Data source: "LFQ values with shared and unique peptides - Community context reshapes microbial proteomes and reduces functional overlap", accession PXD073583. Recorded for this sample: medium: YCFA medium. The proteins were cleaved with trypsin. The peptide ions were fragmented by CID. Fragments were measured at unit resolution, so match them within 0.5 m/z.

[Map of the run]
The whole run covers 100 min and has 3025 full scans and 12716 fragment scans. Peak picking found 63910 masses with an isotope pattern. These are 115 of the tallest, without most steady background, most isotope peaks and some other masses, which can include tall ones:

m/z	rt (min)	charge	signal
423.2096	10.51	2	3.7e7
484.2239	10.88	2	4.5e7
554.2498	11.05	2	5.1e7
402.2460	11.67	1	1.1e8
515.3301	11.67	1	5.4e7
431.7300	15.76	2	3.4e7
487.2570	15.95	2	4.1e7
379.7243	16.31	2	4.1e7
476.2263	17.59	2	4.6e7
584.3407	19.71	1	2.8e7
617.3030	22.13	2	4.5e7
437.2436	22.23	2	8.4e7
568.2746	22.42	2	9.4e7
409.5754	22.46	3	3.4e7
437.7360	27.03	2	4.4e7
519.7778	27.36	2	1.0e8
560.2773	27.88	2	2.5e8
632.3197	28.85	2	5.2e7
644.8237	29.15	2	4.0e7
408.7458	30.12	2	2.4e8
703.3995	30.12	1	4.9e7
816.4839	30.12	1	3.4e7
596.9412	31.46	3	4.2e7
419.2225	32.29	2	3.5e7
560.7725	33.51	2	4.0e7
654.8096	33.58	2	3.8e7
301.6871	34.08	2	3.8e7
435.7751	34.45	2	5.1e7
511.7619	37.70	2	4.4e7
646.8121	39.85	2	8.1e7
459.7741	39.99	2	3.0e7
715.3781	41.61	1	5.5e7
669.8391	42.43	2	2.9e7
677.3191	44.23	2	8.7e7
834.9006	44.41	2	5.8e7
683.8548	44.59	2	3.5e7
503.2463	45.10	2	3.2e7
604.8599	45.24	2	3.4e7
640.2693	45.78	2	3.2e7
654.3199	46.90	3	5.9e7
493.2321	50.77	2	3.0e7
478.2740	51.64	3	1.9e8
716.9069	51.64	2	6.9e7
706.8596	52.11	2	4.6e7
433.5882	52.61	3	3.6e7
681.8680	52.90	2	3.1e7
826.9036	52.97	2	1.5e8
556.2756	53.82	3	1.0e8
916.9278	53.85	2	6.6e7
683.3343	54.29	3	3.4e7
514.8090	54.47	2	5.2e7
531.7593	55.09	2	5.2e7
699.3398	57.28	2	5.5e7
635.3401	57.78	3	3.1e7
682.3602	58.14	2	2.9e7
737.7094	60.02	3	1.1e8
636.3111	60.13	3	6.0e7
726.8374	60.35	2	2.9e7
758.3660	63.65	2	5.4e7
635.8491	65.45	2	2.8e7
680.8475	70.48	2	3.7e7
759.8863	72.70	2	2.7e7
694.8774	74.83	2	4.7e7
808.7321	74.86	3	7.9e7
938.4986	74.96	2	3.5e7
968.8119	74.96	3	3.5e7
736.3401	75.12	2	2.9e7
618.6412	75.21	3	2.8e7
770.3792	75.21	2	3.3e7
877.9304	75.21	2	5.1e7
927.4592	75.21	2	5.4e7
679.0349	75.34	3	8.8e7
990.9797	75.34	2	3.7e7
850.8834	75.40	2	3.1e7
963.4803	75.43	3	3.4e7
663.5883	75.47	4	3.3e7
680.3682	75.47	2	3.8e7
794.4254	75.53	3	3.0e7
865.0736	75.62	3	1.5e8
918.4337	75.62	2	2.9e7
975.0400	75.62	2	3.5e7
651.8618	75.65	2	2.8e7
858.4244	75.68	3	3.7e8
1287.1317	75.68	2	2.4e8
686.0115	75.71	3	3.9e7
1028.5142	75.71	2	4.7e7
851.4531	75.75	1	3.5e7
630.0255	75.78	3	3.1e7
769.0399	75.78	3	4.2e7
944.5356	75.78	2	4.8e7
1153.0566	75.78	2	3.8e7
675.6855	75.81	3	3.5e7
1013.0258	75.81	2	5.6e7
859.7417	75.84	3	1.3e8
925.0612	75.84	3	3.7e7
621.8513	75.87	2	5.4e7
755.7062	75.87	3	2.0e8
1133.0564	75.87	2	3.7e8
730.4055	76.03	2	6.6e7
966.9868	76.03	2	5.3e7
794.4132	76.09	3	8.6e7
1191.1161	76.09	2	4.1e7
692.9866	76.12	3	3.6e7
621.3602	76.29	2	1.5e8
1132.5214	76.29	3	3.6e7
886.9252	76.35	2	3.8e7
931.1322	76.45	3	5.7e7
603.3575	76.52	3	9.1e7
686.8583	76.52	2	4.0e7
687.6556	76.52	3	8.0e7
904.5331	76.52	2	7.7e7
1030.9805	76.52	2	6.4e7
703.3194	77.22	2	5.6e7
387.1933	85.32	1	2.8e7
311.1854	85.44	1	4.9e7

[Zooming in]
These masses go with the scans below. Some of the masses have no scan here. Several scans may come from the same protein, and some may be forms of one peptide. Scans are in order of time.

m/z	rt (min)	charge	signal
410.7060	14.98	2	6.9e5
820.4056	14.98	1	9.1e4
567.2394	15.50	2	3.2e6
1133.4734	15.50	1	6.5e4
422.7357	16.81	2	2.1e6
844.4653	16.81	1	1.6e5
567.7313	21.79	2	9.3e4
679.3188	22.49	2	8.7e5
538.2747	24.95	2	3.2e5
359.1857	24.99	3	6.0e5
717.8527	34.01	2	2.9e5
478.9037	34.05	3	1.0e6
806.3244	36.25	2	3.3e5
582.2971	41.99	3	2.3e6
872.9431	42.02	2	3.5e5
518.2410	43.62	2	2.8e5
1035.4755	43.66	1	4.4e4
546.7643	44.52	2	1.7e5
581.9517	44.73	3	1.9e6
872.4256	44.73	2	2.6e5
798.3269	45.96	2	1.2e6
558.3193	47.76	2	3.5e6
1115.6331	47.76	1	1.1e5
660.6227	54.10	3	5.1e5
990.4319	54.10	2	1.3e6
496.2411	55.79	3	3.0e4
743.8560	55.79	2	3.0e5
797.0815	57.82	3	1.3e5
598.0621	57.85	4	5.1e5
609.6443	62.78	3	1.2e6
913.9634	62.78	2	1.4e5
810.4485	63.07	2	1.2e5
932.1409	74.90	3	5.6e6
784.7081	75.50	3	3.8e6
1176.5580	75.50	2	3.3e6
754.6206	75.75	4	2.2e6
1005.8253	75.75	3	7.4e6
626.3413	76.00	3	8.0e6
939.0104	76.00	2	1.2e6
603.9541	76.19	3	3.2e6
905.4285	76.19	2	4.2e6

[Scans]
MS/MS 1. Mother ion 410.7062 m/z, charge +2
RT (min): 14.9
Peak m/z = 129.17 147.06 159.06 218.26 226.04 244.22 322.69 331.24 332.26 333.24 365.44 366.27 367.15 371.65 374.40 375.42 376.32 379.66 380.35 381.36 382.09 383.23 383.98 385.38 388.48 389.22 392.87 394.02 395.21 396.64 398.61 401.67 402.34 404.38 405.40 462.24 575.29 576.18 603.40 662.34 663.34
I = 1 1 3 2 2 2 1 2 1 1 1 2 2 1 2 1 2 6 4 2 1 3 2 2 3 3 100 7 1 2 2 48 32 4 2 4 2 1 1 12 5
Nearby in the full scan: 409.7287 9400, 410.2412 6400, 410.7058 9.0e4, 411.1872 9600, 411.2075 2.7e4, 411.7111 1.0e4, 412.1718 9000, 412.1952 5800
Plausible peptides:
* GTSLEDAK - 0.95
Fragment annotation: 159.06 -> b2+, 331.24 -> a4+, 401.67 -> precursor-H2O++, 462.24 -> y4+, 662.34 -> y6+, 663.34 -> y6+ iso1

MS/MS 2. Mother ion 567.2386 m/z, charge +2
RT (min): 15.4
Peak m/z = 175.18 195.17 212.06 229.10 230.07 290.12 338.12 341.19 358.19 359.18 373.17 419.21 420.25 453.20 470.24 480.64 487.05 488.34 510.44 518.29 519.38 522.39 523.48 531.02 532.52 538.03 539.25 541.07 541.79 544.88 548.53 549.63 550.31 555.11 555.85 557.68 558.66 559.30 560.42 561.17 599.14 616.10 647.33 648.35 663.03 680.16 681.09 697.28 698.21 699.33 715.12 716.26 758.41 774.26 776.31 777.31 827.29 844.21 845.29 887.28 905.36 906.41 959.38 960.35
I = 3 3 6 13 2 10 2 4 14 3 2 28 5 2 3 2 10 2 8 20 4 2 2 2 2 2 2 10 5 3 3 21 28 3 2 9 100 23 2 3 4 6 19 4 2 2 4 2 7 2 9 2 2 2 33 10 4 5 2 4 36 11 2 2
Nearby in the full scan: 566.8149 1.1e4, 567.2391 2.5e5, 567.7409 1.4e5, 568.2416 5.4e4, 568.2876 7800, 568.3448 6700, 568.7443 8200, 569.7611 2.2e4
Plausible peptides:
* NNEEEVEDR - 0.99
Fragment annotation: 175.18 -> y1+, 212.06 -> b2-NH3+, 229.10 -> b2+, 290.12 -> y2+, 341.19 -> b3-NH3+, 358.19 -> b3+, 359.18 -> b3+ iso1, 419.21 -> y3+, 420.25 -> y3+ iso1, 470.24 -> b4-NH3+, 487.05 -> b4+, 510.44 -> y8++, 518.29 -> y4+, 519.38 -> y4+ iso1, 599.14 -> b5-NH3+, 616.10 -> b5+, 647.33 -> y5+, 648.35 -> y5+ iso1, 697.28 -> b6-H2O+, 698.21 -> b6-NH3+, 699.33 -> b6-NH3+ iso1, 715.12 -> b6+, 716.26 -> b6+ iso1, 776.31 -> y6+, 777.31 -> y6+ iso1, 827.29 -> b7-NH3+, 844.21 -> b7+, 845.29 -> b7+ iso1, 887.28 -> y7-H2O+, 905.36 -> y7+, 906.41 -> y7+ iso1, 959.38 -> b8+

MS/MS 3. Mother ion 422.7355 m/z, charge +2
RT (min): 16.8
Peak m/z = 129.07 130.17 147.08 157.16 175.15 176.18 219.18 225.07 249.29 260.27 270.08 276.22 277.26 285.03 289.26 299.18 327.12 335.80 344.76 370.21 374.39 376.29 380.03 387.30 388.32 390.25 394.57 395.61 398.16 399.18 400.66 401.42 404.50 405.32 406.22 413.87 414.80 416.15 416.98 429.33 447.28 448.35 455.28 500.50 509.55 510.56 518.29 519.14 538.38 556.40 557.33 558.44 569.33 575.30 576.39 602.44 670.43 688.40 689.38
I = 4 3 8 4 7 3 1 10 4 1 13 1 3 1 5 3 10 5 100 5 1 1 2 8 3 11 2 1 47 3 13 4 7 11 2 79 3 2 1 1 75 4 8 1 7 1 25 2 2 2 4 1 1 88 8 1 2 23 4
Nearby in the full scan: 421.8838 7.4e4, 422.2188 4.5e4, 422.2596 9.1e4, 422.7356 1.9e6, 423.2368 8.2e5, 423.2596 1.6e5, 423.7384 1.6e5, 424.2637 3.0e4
Plausible peptides:
* GVIGAGTNR - 0.99
Fragment annotation: 129.07 -> a2+, 175.15 -> y1+, 270.08 -> b3+, 289.26 -> y2+, 299.18 -> a4+, 327.12 -> b4+, 344.76 -> y7++, 390.25 -> y3+, 398.16 -> b5+, 399.18 -> b5+ iso1, 413.87 -> precursor-H2O++, 447.28 -> y4+, 448.35 -> y4+ iso1, 455.28 -> b6+, 518.29 -> y5+, 519.14 -> y5+ iso1, 556.40 -> b7+, 557.33 -> y6-H2O+, 558.44 -> y6-H2O+ iso1, 575.30 -> y6+, 576.39 -> y6+ iso1, 688.40 -> y7+, 689.38 -> y7+ iso1

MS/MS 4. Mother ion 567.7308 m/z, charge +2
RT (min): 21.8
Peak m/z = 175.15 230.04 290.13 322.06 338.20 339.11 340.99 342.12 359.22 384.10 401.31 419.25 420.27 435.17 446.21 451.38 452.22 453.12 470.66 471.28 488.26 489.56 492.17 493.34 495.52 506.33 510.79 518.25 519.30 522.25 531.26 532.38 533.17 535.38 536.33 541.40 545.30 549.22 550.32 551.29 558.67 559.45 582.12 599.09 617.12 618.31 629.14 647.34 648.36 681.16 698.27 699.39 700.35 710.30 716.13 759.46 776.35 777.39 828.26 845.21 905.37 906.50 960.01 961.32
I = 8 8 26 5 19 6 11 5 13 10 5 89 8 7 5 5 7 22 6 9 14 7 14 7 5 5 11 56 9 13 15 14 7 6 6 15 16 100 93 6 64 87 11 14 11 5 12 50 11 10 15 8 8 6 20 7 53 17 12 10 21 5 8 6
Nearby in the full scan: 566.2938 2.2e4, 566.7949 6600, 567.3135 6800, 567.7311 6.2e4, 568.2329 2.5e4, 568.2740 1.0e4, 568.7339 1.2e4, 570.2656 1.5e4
Compared with scan 2, the neutral mass is about 0.98 Da heavier. The peaks in common include scan 2's y1+, y2+, y3+, y4+, y5+, y6+, y7+ and y8++.
Plausible peptides:
* NN(deam)EEEVEDR - 0.65
* N(deam)NEEEVEDR - 0.35
The fragments leave the site open.
Fragment annotation (top candidate): 175.15 -> y1+, 230.04 -> b2+, 290.13 -> y2+, 359.22 -> b3+, 419.25 -> y3+, 420.27 -> y3+ iso1, 453.12 -> y7++, 488.26 -> b4+, 510.79 -> y8++, 518.25 -> y4+, 519.30 -> y4+ iso1, 558.67 -> precursor-H2O++, 617.12 -> b5+, 618.31 -> b5+ iso1, 647.34 -> y5+, 648.36 -> y5+ iso1, 698.27 -> b6-H2O+, 776.35 -> y6+, 777.39 -> y6+ iso1, 828.26 -> b7-NH3+, 845.21 -> b7+, 905.37 -> y7+, 906.50 -> y7+ iso1

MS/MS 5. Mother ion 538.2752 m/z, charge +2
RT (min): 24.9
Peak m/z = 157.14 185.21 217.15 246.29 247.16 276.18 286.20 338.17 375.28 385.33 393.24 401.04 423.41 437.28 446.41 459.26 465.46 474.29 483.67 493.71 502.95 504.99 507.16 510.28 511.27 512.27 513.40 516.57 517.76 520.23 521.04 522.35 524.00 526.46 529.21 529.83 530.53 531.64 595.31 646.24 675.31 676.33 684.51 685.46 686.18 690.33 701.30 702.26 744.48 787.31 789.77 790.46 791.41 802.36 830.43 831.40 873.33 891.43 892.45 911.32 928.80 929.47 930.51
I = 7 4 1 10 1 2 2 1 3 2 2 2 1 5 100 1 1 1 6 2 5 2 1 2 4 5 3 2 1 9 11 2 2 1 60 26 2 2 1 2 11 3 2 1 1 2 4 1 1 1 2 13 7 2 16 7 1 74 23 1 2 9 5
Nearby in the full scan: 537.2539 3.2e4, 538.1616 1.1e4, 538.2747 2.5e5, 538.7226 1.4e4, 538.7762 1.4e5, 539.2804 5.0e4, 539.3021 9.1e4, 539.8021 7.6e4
Plausible peptides:
* AITDYHEVK - 0.99
Fragment annotation: 157.14 -> a2+, 185.21 -> b2+, 246.29 -> y2+, 286.20 -> b3+, 375.28 -> y3+, 446.41 -> y7++, 502.95 -> y8++, 512.27 -> y4+, 529.21 -> precursor-H2O++, 675.31 -> y5+, 676.33 -> y5+ iso1, 701.30 -> b6+, 702.26 -> b6+ iso1, 790.46 -> y6+, 791.41 -> y6+ iso1, 802.36 -> a7+, 830.43 -> b7+, 831.40 -> b7+ iso1, 891.43 -> y7+, 892.45 -> y7+ iso1, 929.47 -> b8+, 930.51 -> b8+ iso1

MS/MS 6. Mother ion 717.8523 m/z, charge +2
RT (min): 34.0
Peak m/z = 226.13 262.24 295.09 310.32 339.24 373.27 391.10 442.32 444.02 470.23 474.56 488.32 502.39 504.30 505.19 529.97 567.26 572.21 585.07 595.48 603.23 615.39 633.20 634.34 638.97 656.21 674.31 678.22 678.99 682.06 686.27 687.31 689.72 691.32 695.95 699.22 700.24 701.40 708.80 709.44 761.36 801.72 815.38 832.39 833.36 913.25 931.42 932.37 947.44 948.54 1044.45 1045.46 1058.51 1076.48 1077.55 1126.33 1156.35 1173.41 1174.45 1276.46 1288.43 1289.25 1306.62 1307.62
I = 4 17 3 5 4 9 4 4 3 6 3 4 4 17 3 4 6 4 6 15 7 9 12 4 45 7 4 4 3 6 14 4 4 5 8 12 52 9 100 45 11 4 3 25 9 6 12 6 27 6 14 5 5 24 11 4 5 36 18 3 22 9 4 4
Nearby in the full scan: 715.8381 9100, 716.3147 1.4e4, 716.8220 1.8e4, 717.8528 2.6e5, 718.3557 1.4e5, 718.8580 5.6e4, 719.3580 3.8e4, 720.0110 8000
Plausible peptides:
* GTSLEDAKELEDK - 0.99
Fragment annotation: 262.24 -> y2+, 391.10 -> y3+, 470.23 -> b5-H2O+, 488.32 -> b5+, 504.30 -> y4+, 505.19 -> y4+ iso1, 595.48 -> y10++, 603.23 -> b6+, 633.20 -> y5+, 634.34 -> y5+ iso1, 638.97 -> y11++, 656.21 -> b7-H2O+, 674.31 -> b7+, 708.80 -> precursor-H2O++, 761.36 -> y6+, 815.38 -> y7-NH3+, 832.39 -> y7+, 833.36 -> y7+ iso1, 931.42 -> b9+, 932.37 -> b9+ iso1, 947.44 -> y8+, 948.54 -> y8+ iso1, 1044.45 -> b10+, 1045.46 -> b10+ iso1, 1058.51 -> y9-H2O+, 1076.48 -> y9+, 1077.55 -> y9+ iso1, 1173.41 -> b11+, 1174.45 -> b11+ iso1, 1288.43 -> b12+, 1289.25 -> b12+ iso1

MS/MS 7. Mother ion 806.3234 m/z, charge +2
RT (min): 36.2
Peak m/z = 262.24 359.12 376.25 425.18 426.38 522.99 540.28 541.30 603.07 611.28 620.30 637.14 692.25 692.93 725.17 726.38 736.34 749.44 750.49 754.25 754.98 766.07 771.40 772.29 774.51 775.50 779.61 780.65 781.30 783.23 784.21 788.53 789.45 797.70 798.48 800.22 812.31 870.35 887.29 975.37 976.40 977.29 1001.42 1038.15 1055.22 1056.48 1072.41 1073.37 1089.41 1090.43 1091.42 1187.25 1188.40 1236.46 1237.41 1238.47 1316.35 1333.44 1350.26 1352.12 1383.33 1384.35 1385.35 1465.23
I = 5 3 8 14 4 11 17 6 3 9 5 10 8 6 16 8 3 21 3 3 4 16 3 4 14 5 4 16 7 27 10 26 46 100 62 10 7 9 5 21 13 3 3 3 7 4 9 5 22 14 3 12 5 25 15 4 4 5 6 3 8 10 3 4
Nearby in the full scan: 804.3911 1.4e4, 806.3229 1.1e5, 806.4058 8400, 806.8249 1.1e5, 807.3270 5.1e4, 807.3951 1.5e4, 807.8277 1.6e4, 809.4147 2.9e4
Plausible peptides:
* NNM(ox)FNYSNADYDK - 0.99
Fragment annotation: 359.12 -> b3-NH3+, 425.18 -> y3+, 522.99 -> b4+, 540.28 -> y4+, 541.30 -> y4+ iso1, 611.28 -> y5+, 637.14 -> b5+, 692.25 -> y11++, 725.17 -> y6+, 749.44 -> y12++, 772.29 -> a6+, 783.23 -> b6-NH3+, 784.21 -> b6-NH3+ iso1, 797.70 -> precursor-H2O++, 800.22 -> b6+, 812.31 -> y7+, 887.29 -> b7+, 975.37 -> y8+, 976.40 -> y8+ iso1, 1001.42 -> b8+, 1072.41 -> b9+, 1073.37 -> b9+ iso1, 1089.41 -> y9+, 1090.43 -> y9+ iso1, 1187.25 -> b10+, 1188.40 -> b10+ iso1, 1236.46 -> y10+, 1237.41 -> y10+ iso1, 1333.44 -> b11-NH3+

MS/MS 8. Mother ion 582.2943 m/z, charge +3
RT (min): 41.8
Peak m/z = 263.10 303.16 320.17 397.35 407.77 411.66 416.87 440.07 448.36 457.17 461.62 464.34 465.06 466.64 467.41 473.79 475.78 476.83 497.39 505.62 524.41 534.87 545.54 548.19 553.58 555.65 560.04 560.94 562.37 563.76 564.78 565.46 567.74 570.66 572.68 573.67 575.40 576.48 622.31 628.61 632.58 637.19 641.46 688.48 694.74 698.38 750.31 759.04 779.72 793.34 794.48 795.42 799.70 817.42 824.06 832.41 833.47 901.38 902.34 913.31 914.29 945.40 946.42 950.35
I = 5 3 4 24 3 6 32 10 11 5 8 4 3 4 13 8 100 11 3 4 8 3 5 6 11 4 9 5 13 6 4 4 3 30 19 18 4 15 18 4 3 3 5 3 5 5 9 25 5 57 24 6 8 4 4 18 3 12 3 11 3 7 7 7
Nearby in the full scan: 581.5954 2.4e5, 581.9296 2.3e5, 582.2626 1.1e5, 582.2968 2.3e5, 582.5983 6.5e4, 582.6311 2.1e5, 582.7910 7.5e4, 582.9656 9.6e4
Plausible peptides:
* DIKDPETNPIGTGPYK - 0.99
Fragment annotation: 416.87 -> y8++, 448.36 -> b8-H2O++, 457.17 -> b8++, 464.34 -> y4+, 473.79 -> y9++, 524.41 -> y10++, 562.37 -> b10++, 576.48 -> precursor-H2O+++, 622.31 -> y6+, 641.46 -> b12++, 698.38 -> b6+, 759.04 -> y14++, 832.41 -> y8+, 833.47 -> y8+ iso1, 913.31 -> b8+, 914.29 -> b8+ iso1, 946.42 -> y9+

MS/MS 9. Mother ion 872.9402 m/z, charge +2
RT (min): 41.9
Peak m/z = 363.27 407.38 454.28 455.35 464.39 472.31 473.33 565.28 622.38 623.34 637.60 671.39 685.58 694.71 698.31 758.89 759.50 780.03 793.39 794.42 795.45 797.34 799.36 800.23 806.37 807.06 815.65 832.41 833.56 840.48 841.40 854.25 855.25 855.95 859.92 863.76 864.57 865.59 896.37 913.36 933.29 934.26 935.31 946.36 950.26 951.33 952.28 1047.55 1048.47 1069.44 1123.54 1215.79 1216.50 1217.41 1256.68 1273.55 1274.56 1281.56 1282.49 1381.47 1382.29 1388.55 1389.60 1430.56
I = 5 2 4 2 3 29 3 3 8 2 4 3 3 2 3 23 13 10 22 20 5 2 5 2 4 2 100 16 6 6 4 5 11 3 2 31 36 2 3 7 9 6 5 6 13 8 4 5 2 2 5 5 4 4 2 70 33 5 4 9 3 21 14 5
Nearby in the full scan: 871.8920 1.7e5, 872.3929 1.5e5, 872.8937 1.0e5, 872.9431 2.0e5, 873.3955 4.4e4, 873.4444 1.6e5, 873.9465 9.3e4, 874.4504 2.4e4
Same neutral mass as scan 8, at another charge and at about the same time. Shared peaks include scan 8's b6+, b8+, y4+, y6+, y8+, y9+ and y14++.
Plausible peptides:
* DIKDPETNPIGTGPYK - 0.99
Fragment annotation: 454.28 -> b4-H2O+, 464.39 -> y4+, 472.31 -> b4+, 473.33 -> b4+ iso1, 565.28 -> y5+, 622.38 -> y6+, 623.34 -> y6+ iso1, 698.31 -> b6+, 758.89 -> y14++, 799.36 -> b7+, 800.23 -> b7+ iso1, 815.65 -> y15++, 832.41 -> y8+, 833.56 -> y8+ iso1, 863.76 -> precursor-H2O++, 896.37 -> b8-NH3+, 913.36 -> b8+, 946.36 -> y9+, 1047.55 -> y10+, 1048.47 -> y10+ iso1, 1123.54 -> b10+, 1256.68 -> y12-NH3+, 1273.55 -> y12+, 1274.56 -> y12+ iso1, 1281.56 -> b12+, 1282.49 -> b12+ iso1, 1388.55 -> y13+, 1389.60 -> y13+ iso1

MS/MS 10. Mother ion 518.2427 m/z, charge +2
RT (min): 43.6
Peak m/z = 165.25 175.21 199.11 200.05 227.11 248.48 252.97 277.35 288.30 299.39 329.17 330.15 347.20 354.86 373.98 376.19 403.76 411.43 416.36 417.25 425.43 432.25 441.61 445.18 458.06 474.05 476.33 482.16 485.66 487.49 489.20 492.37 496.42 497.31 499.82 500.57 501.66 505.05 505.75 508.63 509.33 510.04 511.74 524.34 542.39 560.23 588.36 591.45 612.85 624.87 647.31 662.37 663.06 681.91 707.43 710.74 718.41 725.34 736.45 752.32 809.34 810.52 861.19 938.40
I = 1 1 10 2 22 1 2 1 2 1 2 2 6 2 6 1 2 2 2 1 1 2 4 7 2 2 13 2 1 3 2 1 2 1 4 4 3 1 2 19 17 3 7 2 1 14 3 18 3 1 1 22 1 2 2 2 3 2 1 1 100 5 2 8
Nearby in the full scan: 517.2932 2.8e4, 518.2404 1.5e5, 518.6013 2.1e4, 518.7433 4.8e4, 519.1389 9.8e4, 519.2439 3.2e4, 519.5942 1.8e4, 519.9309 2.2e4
Plausible peptides:
* PEFADETAR - 0.99
Fragment annotation: 199.11 -> a2+, 227.11 -> b2+, 329.17 -> y3-H2O+, 347.20 -> y3+, 445.18 -> b4+, 476.33 -> y4+, 509.33 -> precursor-H2O++, 560.23 -> b5+, 591.45 -> y5+, 662.37 -> y6+, 809.34 -> y7+, 810.52 -> y7+ iso1, 938.40 -> y8+

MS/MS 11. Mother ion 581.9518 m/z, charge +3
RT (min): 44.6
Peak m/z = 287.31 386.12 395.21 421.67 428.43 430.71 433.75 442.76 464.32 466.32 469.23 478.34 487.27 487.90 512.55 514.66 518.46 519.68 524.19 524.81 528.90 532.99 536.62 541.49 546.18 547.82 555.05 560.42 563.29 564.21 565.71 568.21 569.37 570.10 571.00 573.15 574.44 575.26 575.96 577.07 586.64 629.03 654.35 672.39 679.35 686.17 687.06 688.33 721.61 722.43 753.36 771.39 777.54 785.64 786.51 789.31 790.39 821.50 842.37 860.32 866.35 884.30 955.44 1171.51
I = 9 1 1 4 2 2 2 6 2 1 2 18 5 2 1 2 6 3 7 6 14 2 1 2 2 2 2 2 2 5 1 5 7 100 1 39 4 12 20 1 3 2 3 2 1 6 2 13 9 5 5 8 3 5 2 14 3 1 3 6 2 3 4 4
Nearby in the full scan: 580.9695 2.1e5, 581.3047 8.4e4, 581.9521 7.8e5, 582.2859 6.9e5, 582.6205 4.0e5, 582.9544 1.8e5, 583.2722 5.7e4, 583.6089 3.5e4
Plausible peptides:
* EKDADIVLATDPDADR - 0.99
Fragment annotation: 287.31 -> y5++, 421.67 -> y8-H2O++, 430.71 -> y8++, 442.76 -> b8++, 478.34 -> b9++ or y9-H2O++, 487.27 -> y9++, 528.90 -> b10++, 573.15 -> y5+, 575.96 -> precursor-H2O+++, 654.35 -> b6-H2O+, 688.33 -> y6+, 753.36 -> b7-H2O+, 771.39 -> b7+, 789.31 -> y7+, 790.39 -> y7+ iso1, 842.37 -> y8-H2O+, 860.32 -> y8+, 1171.51 -> b11+

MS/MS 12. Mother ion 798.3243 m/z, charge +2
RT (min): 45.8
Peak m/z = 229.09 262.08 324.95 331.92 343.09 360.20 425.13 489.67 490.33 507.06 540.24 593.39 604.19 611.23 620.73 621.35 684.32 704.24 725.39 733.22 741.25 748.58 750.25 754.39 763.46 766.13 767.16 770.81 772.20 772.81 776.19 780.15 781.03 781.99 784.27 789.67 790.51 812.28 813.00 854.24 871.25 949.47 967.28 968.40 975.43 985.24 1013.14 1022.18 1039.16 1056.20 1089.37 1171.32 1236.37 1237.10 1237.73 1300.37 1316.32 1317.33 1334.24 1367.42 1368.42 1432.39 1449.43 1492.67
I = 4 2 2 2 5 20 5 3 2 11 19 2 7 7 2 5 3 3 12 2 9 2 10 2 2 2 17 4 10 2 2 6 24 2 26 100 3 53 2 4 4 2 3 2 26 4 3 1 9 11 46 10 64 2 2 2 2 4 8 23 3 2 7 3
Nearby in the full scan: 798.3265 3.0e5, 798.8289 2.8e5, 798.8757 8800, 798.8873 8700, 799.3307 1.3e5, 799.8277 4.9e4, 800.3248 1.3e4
Relative to scan 7, this peptide measures about 16.00 Da lighter. Shared peaks include that scan's y3+, y4+, y5+, y6+, y7+, y8+, y9+ and y10+. Moved by the same mass: scan 7's b4+ to 507.06, b5+ to 621.35, b6+ to 784.27, b7+ to 871.25, b8+ to 985.24.
Plausible peptides:
* NNMFNYSNADYDK - 0.99
Fragment annotation: 229.09 -> b2+, 262.08 -> y2+, 343.09 -> b3-NH3+, 360.20 -> b3+, 425.13 -> y3+, 507.06 -> b4+, 540.24 -> y4+, 604.19 -> b5-NH3+, 611.23 -> y5+, 621.35 -> b5+, 684.32 -> y11++, 725.39 -> y6+, 741.25 -> y12++, 767.16 -> b6-NH3+, 784.27 -> b6+, 789.67 -> precursor-H2O++, 812.28 -> y7+, 854.24 -> b7-NH3+, 871.25 -> b7+, 967.28 -> b8-H2O+, 975.43 -> y8+, 985.24 -> b8+, 1039.16 -> b9-NH3+, 1056.20 -> b9+, 1089.37 -> y9+, 1171.32 -> b10+, 1236.37 -> y10+, 1316.32 -> b11-H2O+, 1317.33 -> b11-NH3+, 1334.24 -> b11+, 1367.42 -> y11+, 1368.42 -> y11+ iso1, 1449.43 -> b12+

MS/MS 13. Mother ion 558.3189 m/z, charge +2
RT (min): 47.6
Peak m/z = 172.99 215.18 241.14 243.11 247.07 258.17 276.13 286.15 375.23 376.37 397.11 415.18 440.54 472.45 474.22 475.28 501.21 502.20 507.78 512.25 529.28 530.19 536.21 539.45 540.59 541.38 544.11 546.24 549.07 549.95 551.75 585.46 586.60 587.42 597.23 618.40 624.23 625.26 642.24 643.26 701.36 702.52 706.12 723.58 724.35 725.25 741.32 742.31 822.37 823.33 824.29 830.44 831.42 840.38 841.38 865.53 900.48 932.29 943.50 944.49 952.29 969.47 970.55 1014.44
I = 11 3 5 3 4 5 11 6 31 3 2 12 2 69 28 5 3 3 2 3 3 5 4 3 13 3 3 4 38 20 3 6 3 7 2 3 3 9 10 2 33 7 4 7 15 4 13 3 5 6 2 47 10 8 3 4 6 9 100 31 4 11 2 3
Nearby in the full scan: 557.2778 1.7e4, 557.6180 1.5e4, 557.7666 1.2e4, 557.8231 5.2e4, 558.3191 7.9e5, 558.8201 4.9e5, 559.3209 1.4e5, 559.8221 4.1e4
Plausible peptides:
* TALENLVVEK - 0.99
Fragment annotation: 172.99 -> b2+, 276.13 -> y2+, 286.15 -> b3+, 375.23 -> y3+, 376.37 -> y3+ iso1, 397.11 -> b4-H2O+, 415.18 -> b4+, 472.45 -> y8++, 474.22 -> y4+, 475.28 -> y4+ iso1, 501.21 -> a5+, 507.78 -> y9++, 512.25 -> b5-NH3+, 529.28 -> b5+, 549.07 -> precursor-H2O++, 587.42 -> y5+, 624.23 -> b6-H2O+, 625.26 -> b6-NH3+, 642.24 -> b6+, 643.26 -> b6+ iso1, 701.36 -> y6+, 702.52 -> y6+ iso1, 724.35 -> b7-NH3+, 725.25 -> b7-NH3+ iso1, 741.32 -> b7+, 742.31 -> b7+ iso1, 822.37 -> b8-H2O+, 823.33 -> b8-NH3+, 824.29 -> b8-NH3+ iso1, 830.44 -> y7+, 831.42 -> y7+ iso1, 840.38 -> b8+, 841.38 -> b8+ iso1, 943.50 -> y8+, 944.49 -> y8+ iso1, 969.47 -> b9+, 970.55 -> b9+ iso1, 1014.44 -> y9+

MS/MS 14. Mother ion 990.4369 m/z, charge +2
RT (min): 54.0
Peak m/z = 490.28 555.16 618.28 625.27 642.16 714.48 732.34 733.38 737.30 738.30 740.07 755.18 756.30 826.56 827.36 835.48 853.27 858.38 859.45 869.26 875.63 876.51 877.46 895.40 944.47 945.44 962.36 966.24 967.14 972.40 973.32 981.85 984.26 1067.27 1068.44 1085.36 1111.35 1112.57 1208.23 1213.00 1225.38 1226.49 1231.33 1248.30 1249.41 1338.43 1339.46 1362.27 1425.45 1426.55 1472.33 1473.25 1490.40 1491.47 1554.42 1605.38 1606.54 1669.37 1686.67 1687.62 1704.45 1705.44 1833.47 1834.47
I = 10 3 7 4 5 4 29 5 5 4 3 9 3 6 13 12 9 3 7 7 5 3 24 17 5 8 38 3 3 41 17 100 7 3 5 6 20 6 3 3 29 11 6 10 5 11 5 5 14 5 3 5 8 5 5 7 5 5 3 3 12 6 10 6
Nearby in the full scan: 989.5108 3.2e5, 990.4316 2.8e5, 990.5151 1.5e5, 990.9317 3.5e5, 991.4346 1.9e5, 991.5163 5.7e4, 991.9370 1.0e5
Plausible peptides:
* YFDESLNDTYNQDVEK - 0.90
Fragment annotation: 490.28 -> y4+, 555.16 -> b4+, 618.28 -> y5+, 642.16 -> b5+, 732.34 -> y6+, 733.38 -> y6+ iso1, 737.30 -> b6-H2O+, 755.18 -> b6+, 756.30 -> b6+ iso1, 835.48 -> y14++, 869.26 -> b7+, 877.46 -> y7-H2O+, 895.40 -> y7+, 966.24 -> b8-H2O+, 984.26 -> b8+, 1067.27 -> b9-H2O+, 1068.44 -> b9-NH3+, 1085.36 -> b9+, 1111.35 -> y9+, 1225.38 -> y10+, 1226.49 -> y10+ iso1, 1231.33 -> b10-NH3+, 1248.30 -> b10+, 1249.41 -> b10+ iso1, 1338.43 -> y11+, 1339.46 -> y11+ iso1, 1362.27 -> b11+, 1425.45 -> y12+, 1426.55 -> y12+ iso1, 1472.33 -> b12-H2O+, 1490.40 -> b12+, 1491.47 -> b12+ iso1, 1554.42 -> y13+, 1605.38 -> b13+, 1606.54 -> b13+ iso1, 1686.67 -> b14-H2O+, 1687.62 -> b14-NH3+, 1704.45 -> b14+, 1705.44 -> b14+ iso1, 1833.47 -> b15+, 1834.47 -> b15+ iso1

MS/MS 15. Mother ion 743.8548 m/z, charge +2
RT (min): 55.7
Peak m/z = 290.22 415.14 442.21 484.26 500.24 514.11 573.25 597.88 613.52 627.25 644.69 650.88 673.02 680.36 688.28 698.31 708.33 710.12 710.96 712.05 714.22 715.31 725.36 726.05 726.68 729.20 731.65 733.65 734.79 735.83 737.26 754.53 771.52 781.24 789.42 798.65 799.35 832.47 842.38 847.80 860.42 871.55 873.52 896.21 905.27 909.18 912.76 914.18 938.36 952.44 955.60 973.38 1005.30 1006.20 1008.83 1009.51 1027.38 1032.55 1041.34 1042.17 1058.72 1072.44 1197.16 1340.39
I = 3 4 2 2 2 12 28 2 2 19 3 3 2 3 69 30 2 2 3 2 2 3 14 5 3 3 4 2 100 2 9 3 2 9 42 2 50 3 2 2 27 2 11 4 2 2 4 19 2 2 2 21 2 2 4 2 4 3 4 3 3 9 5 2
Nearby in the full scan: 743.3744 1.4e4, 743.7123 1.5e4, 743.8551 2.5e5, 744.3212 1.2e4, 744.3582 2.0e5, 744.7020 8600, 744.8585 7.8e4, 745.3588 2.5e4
Against scan 11, the neutral mass is about 257.14 Da lighter. Shared peaks include scan 11's y5+, y6+, y7+ and y8+. Shifted by that mass: scan 11's b7+ to 514.11 (b5+ here), b11+ to 914.18 (b9+ here).
Plausible peptides:
* DADIVLATDPDADR - 0.98
Fragment annotation: 290.22 -> y2+, 415.14 -> b4+, 514.11 -> b5+, 573.25 -> y5+, 627.25 -> b6+, 650.88 -> y12++, 680.36 -> b7-H2O+, 688.28 -> y6+, 698.31 -> b7+, 734.79 -> precursor-H2O++, 781.24 -> b8-H2O+, 789.42 -> y7+, 799.35 -> b8+, 842.38 -> y8-H2O+, 860.42 -> y8+, 914.18 -> b9+, 973.38 -> y9+, 1072.44 -> y10+

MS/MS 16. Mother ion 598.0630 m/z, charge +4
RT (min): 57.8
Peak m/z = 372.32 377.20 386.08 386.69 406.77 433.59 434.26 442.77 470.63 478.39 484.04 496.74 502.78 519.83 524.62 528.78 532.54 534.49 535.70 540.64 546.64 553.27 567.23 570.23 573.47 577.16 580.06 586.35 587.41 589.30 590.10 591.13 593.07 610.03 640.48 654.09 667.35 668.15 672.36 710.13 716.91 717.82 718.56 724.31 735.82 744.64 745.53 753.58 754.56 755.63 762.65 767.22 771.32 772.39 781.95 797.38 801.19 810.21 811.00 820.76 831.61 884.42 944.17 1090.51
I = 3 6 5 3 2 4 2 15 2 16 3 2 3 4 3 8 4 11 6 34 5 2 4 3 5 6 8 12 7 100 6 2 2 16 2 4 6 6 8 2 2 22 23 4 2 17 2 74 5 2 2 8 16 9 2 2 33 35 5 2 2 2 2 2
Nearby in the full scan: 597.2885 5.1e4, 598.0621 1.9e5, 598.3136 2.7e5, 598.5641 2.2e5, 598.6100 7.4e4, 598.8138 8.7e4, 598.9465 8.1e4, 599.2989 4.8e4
Relative to scan 11, the neutral mass is about 645.39 Da heavier. Recurring here: scan 11's b7+, b8++ and b10++. Shifted by that mass, divided by the ion's charge: that scan's y5++ to 610.03 (y11++ here), y8++ to 753.58 (y14++ here), y9++ to 810.21 (y15++ here).
Plausible peptides:
* EKDADIVLATDPDADRLGIYAK - 0.90
Fragment annotation: 442.77 -> b8++, 478.39 -> b9++, 528.78 -> b10++, 534.49 -> y15-H2O+++ or y5-NH3+, 540.64 -> y15+++, 586.35 -> b11++, 610.03 -> y11++, 672.36 -> b6+, 717.82 -> y13++, 744.64 -> y14-H2O++, 753.58 -> y14++, 771.32 -> b7+, 772.39 -> b7+ iso1, 801.19 -> y15-H2O++, 810.21 -> y15++, 884.42 -> b8+

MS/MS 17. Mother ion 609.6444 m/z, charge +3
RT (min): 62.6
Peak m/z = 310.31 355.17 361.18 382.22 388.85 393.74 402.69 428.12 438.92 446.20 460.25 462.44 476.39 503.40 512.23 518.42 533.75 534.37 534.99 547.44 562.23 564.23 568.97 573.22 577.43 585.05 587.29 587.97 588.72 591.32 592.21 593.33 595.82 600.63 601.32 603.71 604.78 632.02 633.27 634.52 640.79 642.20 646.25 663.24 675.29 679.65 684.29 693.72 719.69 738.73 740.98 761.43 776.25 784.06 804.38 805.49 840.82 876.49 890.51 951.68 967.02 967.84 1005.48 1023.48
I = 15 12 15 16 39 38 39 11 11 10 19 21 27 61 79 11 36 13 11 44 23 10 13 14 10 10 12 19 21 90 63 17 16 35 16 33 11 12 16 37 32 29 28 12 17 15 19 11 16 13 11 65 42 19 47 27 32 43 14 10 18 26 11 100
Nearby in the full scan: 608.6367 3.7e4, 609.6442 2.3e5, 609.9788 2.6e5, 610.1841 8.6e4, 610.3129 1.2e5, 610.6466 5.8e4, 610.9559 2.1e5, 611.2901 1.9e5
Plausible peptides:
* FKDTGAAIFDDVSAIEK - 0.99
Fragment annotation: 402.69 -> b8++, 438.92 -> y8++, 460.25 -> y4+, 476.39 -> b9++, 512.23 -> y9++, 533.75 -> b10++, 547.44 -> y5+, 568.97 -> y10++, 591.32 -> b11++, 603.71 -> precursor-H2O+++, 640.79 -> b12++, 646.25 -> y6+, 684.29 -> b13++, 761.43 -> y7+, 776.25 -> y15++ or b15++, 804.38 -> b8+, 805.49 -> b8+ iso1, 840.82 -> b16++ or y16++, 876.49 -> y8+, 1023.48 -> y9+

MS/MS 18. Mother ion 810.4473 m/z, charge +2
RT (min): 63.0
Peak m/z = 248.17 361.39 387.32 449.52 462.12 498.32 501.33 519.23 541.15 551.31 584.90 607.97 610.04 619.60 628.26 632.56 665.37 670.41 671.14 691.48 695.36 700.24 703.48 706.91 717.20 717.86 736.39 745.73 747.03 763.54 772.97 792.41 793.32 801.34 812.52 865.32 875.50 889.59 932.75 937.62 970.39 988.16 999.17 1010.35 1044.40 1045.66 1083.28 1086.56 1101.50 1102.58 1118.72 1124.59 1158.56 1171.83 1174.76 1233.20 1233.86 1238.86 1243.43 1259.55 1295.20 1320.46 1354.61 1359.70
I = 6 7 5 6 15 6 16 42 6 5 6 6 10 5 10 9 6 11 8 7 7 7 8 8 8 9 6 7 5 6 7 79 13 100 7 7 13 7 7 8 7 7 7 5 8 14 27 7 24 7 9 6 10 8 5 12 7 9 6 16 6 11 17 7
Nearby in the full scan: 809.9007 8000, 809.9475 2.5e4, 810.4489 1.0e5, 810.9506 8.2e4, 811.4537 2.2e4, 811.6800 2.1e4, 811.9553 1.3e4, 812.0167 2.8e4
Plausible peptides:
* VSLSDGSTQLIGTITK - 0.99
Fragment annotation: 248.17 -> y2+, 387.32 -> b4+, 462.12 -> y4+, 501.33 -> y5-H2O+, 519.23 -> y5+, 541.15 -> b6-H2O+, 628.26 -> b7-H2O+, 632.56 -> y6+, 717.86 -> y14++, 801.34 -> precursor-H2O++, 875.50 -> b9+, 970.39 -> b10-H2O+, 1044.40 -> y10-NH3+, 1101.50 -> b11+, 1102.58 -> b11+ iso1, 1118.72 -> y11+, 1158.56 -> b12+, 1259.55 -> b13+, 1320.46 -> y13+, 1354.61 -> b14-H2O+

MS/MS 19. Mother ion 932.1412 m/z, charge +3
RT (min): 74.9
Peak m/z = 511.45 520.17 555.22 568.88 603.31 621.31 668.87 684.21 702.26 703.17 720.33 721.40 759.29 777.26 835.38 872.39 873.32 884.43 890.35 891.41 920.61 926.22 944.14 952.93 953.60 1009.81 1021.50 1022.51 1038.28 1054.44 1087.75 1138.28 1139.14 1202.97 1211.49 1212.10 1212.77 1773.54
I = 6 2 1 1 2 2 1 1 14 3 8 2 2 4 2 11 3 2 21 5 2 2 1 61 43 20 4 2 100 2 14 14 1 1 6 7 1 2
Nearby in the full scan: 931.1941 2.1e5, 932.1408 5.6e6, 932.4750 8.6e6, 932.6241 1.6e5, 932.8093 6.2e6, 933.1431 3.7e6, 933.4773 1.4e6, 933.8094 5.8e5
Plausible peptides:
* SGEVFTVGIPQDLDSLDPHIAQAAGTR - 0.90
Fragment annotation: 511.45 -> y10++, 520.17 -> b5+, 621.31 -> b6+, 702.26 -> b7-H2O+, 703.17 -> b7-H2O+ iso1, 720.33 -> b7+, 721.40 -> b7+ iso1, 759.29 -> b8-H2O+, 777.26 -> b8+, 872.39 -> b9-H2O+, 873.32 -> b9-H2O+ iso1, 884.43 -> y25+++, 890.35 -> b9+, 891.41 -> b9+ iso1, 926.22 -> precursor-H2O+++, 952.93 -> y18++, 1009.81 -> y19++, 1021.50 -> y10+, 1022.51 -> y10+ iso1, 1038.28 -> y20++, 1087.75 -> y21++ or b21-H2O++, 1138.28 -> y22++, 1212.10 -> y23++

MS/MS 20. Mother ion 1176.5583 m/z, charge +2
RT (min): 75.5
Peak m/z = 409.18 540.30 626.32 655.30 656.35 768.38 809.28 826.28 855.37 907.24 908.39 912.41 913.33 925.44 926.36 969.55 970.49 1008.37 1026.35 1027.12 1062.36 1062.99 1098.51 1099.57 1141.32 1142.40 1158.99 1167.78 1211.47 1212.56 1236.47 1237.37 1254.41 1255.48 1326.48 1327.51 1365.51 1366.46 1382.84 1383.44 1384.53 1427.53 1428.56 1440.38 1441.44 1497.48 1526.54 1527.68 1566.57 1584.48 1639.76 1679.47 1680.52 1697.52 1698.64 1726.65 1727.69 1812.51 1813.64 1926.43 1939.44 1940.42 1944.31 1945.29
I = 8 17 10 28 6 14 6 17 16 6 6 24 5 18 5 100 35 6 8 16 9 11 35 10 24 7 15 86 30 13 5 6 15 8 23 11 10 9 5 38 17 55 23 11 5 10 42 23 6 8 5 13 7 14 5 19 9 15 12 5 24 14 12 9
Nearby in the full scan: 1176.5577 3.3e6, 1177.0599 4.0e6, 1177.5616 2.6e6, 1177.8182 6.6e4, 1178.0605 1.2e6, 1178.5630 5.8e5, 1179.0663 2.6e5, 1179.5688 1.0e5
Plausible peptides:
* VEANPDSIVTDLEGGSIDMYAR - 0.99
Fragment annotation: 409.18 -> y3+, 540.30 -> y4+, 626.32 -> b6+, 655.30 -> y5+, 656.35 -> y5+ iso1, 768.38 -> y6+, 809.28 -> b8-NH3+, 826.28 -> b8+, 855.37 -> y7+, 907.24 -> b9-H2O+, 908.39 -> b9-NH3+, 912.41 -> y8+, 913.33 -> y8+ iso1, 925.44 -> b9+, 926.36 -> b9+ iso1, 969.55 -> y9+, 970.49 -> y9+ iso1, 1008.37 -> b10-H2O+, 1026.35 -> b10+, 1027.12 -> y19++, 1062.36 -> y20++, 1098.51 -> y10+, 1099.57 -> y10+ iso1, 1141.32 -> b11+, 1142.40 -> b11+ iso1, 1167.78 -> precursor-H2O++, 1211.47 -> y11+, 1212.56 -> y11+ iso1, 1236.47 -> b12-H2O+, 1237.37 -> b12-NH3+, 1254.41 -> b12+, 1255.48 -> b12+ iso1, 1326.48 -> y12+, 1327.51 -> y12+ iso1, 1365.51 -> b13-H2O+, 1366.46 -> b13-H2O+ iso1, 1383.44 -> b13+, 1384.53 -> b13+ iso1, 1427.53 -> y13+, 1428.56 -> y13+ iso1, 1440.38 -> b14+, 1441.44 -> b14+ iso1, 1497.48 -> b15+, 1526.54 -> y14+, 1527.68 -> y14+ iso1, 1566.57 -> b16-H2O+, 1584.48 -> b16+, 1639.76 -> y15+, 1697.52 -> b17+, 1698.64 -> b17+ iso1, 1726.65 -> y16+, 1727.69 -> y16+ iso1, 1812.51 -> b18+, 1813.64 -> b18+ iso1

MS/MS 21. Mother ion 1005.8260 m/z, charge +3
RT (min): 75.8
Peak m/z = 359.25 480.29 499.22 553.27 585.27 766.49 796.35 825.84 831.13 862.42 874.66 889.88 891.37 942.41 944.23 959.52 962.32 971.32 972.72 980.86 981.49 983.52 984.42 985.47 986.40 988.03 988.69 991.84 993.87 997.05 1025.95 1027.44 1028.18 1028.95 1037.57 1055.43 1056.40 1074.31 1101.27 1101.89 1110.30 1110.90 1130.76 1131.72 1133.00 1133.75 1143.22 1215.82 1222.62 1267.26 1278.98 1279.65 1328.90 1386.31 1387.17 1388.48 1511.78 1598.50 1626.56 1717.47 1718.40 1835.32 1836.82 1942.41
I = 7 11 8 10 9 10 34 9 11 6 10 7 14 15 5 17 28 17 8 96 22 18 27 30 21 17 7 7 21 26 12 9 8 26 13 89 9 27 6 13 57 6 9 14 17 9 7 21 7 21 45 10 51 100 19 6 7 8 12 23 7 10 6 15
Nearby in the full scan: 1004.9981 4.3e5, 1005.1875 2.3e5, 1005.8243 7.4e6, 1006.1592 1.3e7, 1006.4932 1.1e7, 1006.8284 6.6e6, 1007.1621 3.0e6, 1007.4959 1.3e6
Plausible peptides:
* VFIVPEQELPDPDFTTLDYPNPEDPK - 0.90
Fragment annotation: 359.25 -> y3+, 480.29 -> y8++, 585.27 -> y5+, 796.35 -> y7+, 874.66 -> y15++, 942.41 -> b8+, 959.52 -> y8+, 962.32 -> b17-H2O++, 971.32 -> b17++, 980.86 -> y17++, 1027.44 -> a9+, 1037.57 -> y18++, 1055.43 -> b9+, 1056.40 -> b9+ iso1, 1074.31 -> y9+, 1101.27 -> b19-H2O++, 1101.89 -> y19++, 1110.30 -> b19++, 1215.82 -> b21++, 1278.98 -> y22++, 1328.90 -> y23++ or b23++, 1386.31 -> b24++, 1626.56 -> b14+

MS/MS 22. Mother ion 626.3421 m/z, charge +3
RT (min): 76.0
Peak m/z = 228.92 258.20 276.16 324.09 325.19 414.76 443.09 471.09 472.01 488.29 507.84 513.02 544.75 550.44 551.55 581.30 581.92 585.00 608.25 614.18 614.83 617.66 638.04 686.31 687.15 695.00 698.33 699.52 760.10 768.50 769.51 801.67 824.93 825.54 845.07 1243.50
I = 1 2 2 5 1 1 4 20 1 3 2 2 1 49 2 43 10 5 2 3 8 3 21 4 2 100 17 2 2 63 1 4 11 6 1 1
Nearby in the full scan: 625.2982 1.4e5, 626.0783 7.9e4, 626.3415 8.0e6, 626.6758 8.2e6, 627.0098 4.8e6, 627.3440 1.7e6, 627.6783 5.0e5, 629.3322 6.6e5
Plausible peptides:
* EVLFNIFEGLVKPDEK - 0.99
Fragment annotation: 324.09 -> b3-H2O+, 443.09 -> y8++, 471.09 -> y4-NH3+ or b4-H2O+, 488.29 -> y4+, 507.84 -> y9++, 550.44 -> y14+++, 581.30 -> y10++, 638.04 -> y11++, 695.00 -> y12++, 698.33 -> y6-NH3+ or b6-H2O+, 768.50 -> y13++, 801.67 -> b14++, 824.93 -> y14++

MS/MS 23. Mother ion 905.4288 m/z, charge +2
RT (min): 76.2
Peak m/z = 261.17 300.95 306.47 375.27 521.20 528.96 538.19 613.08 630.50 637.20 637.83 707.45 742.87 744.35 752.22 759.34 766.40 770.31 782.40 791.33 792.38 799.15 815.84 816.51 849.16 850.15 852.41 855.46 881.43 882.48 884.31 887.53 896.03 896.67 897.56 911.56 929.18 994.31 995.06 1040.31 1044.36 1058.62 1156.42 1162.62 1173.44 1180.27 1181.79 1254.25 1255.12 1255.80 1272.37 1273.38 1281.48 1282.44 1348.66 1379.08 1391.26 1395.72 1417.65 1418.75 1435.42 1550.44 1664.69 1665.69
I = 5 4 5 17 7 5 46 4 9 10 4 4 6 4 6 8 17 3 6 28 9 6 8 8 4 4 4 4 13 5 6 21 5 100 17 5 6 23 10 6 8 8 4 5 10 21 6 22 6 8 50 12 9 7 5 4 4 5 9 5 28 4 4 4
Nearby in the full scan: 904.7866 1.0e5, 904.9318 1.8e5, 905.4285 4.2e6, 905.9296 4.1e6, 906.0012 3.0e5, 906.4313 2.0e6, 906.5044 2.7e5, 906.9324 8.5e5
Plausible peptides:
* IDWNTWLDEVYNNK - 0.99
Fragment annotation: 261.17 -> y2+, 375.27 -> y3+, 521.20 -> y4-NH3+, 528.96 -> b4+, 538.19 -> y4+, 613.08 -> b5-NH3+, 637.20 -> y5+, 766.40 -> y6+, 791.33 -> y12++, 799.15 -> b6-NH3+, 816.51 -> b6+, 881.43 -> y7+, 882.48 -> y7+ iso1, 896.67 -> precursor-H2O++, 929.18 -> b7+, 994.31 -> y8+, 1044.36 -> b8+, 1156.42 -> b9-NH3+, 1162.62 -> y9-H2O+, 1173.44 -> b9+, 1180.27 -> y9+, 1272.37 -> b10+, 1273.38 -> b10+ iso1, 1281.48 -> y10+, 1282.44 -> y10+ iso1, 1395.72 -> y11+, 1417.65 -> b11-H2O+, 1418.75 -> b11-H2O+ iso1, 1435.42 -> b11+

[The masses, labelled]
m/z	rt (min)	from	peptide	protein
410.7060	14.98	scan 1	GTSLEDAK	Phosphoglucomutase (A0A1M6G7G0)
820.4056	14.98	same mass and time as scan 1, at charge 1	GTSLEDAK	Phosphoglucomutase (A0A1M6G7G0)
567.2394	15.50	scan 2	NNEEEVEDR	Phosphoglucomutase (A0A1M6G7G0)
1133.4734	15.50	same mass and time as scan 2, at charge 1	NNEEEVEDR	Phosphoglucomutase (A0A1M6G7G0)
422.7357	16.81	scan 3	GVIGAGTNR	Phosphoglucomutase (A0A1M6G7G0)
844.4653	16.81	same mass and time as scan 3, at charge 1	GVIGAGTNR	Phosphoglucomutase (A0A1M6G7G0)
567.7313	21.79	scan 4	NN(deam)EEEVEDR (site uncertain)	Phosphoglucomutase (A0A1M6G7G0)
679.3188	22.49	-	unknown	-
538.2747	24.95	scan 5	AITDYHEVK	Phosphoglucomutase (A0A1M6G7G0)
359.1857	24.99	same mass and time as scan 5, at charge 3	AITDYHEVK	Phosphoglucomutase (A0A1M6G7G0)
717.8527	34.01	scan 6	GTSLEDAKELEDK	Phosphoglucomutase (A0A1M6G7G0)
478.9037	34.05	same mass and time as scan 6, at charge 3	GTSLEDAKELEDK	Phosphoglucomutase (A0A1M6G7G0)
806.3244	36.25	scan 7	NNM(ox)FNYSNADYDK	Peptide/nickel transport system substrate-binding protein (A0A1M5TTC9)
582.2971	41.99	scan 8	DIKDPETNPIGTGPYK	Peptide/nickel transport system substrate-binding protein (A0A1M5TTC9)
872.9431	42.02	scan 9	DIKDPETNPIGTGPYK	Peptide/nickel transport system substrate-binding protein (A0A1M5TTC9)
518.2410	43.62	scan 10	PEFADETAR	Phosphoglucomutase (A0A1M6G7G0)
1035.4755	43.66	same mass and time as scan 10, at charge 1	PEFADETAR	Phosphoglucomutase (A0A1M6G7G0)
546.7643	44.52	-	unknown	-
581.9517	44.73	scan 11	EKDADIVLATDPDADR	Phosphoglucomutase (A0A1M6G7G0)
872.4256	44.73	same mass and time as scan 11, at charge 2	EKDADIVLATDPDADR	Phosphoglucomutase (A0A1M6G7G0)
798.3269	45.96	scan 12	NNMFNYSNADYDK	Peptide/nickel transport system substrate-binding protein (A0A1M5TTC9)
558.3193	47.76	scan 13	TALENLVVEK	Peptide/nickel transport system substrate-binding protein (A0A1M5TTC9)
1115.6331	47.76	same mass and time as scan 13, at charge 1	TALENLVVEK	Peptide/nickel transport system substrate-binding protein (A0A1M5TTC9)
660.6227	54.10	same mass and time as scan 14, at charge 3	YFDESLNDTYNQDVEK	Peptide/nickel transport system substrate-binding protein (A0A1M5TTC9)
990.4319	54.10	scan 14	YFDESLNDTYNQDVEK	Peptide/nickel transport system substrate-binding protein (A0A1M5TTC9)
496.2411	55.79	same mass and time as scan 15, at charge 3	DADIVLATDPDADR	Phosphoglucomutase (A0A1M6G7G0)
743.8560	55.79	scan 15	DADIVLATDPDADR	Phosphoglucomutase (A0A1M6G7G0)
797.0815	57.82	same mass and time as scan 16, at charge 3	EKDADIVLATDPDADRLGIYAK	Phosphoglucomutase (A0A1M6G7G0)
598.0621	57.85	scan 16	EKDADIVLATDPDADRLGIYAK	Phosphoglucomutase (A0A1M6G7G0)
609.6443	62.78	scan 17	FKDTGAAIFDDVSAIEK	Peptide/nickel transport system substrate-binding protein (A0A1M5TTC9)
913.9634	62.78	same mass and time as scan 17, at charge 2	FKDTGAAIFDDVSAIEK	Peptide/nickel transport system substrate-binding protein (A0A1M5TTC9)
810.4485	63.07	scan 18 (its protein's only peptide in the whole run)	VSLSDGSTQLIGTITK	DUF3298 domain-containing protein (A0A1M5ZFU1) (rests on one peptide)
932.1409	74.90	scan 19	SGEVFTVGIPQDLDSLDPHIAQAAGTR	Peptide/nickel transport system substrate-binding protein (A0A1M5TTC9)
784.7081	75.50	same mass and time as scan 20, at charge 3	VEANPDSIVTDLEGGSIDMYAR	Peptide/nickel transport system substrate-binding protein (A0A1M5TTC9)
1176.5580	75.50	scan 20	VEANPDSIVTDLEGGSIDMYAR	Peptide/nickel transport system substrate-binding protein (A0A1M5TTC9)
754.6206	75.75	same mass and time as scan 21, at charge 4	VFIVPEQELPDPDFTTLDYPNPEDPK	Phosphoglucomutase (A0A1M6G7G0)
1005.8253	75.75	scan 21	VFIVPEQELPDPDFTTLDYPNPEDPK	Phosphoglucomutase (A0A1M6G7G0)
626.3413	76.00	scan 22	EVLFNIFEGLVKPDEK	Peptide/nickel transport system substrate-binding protein (A0A1M5TTC9)
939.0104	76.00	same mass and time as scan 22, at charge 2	EVLFNIFEGLVKPDEK	Peptide/nickel transport system substrate-binding protein (A0A1M5TTC9)
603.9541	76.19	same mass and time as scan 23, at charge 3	IDWNTWLDEVYNNK	Peptide/nickel transport system substrate-binding protein (A0A1M5TTC9)
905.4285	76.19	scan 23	IDWNTWLDEVYNNK	Peptide/nickel transport system substrate-binding protein (A0A1M5TTC9)

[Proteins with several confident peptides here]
- Scans 1, 2, 3, 4, 5, 6, 10, 11, 15, 16 and 21: 10 peptides of Phosphoglucomutase (SAMN02745229_04039, A0A1M6G7G0, Butyrivibrio fibrisolvens). These scans cover residues 30-38, 52-60, 101-109, 181-189, 261-286, 297-318 and 557-569 of its 580 residues.
- Scans 7, 8, 9, 12, 13, 14, 17, 19, 20, 22 and 23: 9 peptides of Peptide/nickel transport system substrate-binding protein (SAMN02745229_00618, A0A1M5TTC9, Butyrivibrio fibrisolvens). These scans cover residues 36-78, 126-142, 171-186, 191-200, 220-241, 317-332, 382-395 and 424-436 of its 503 residues.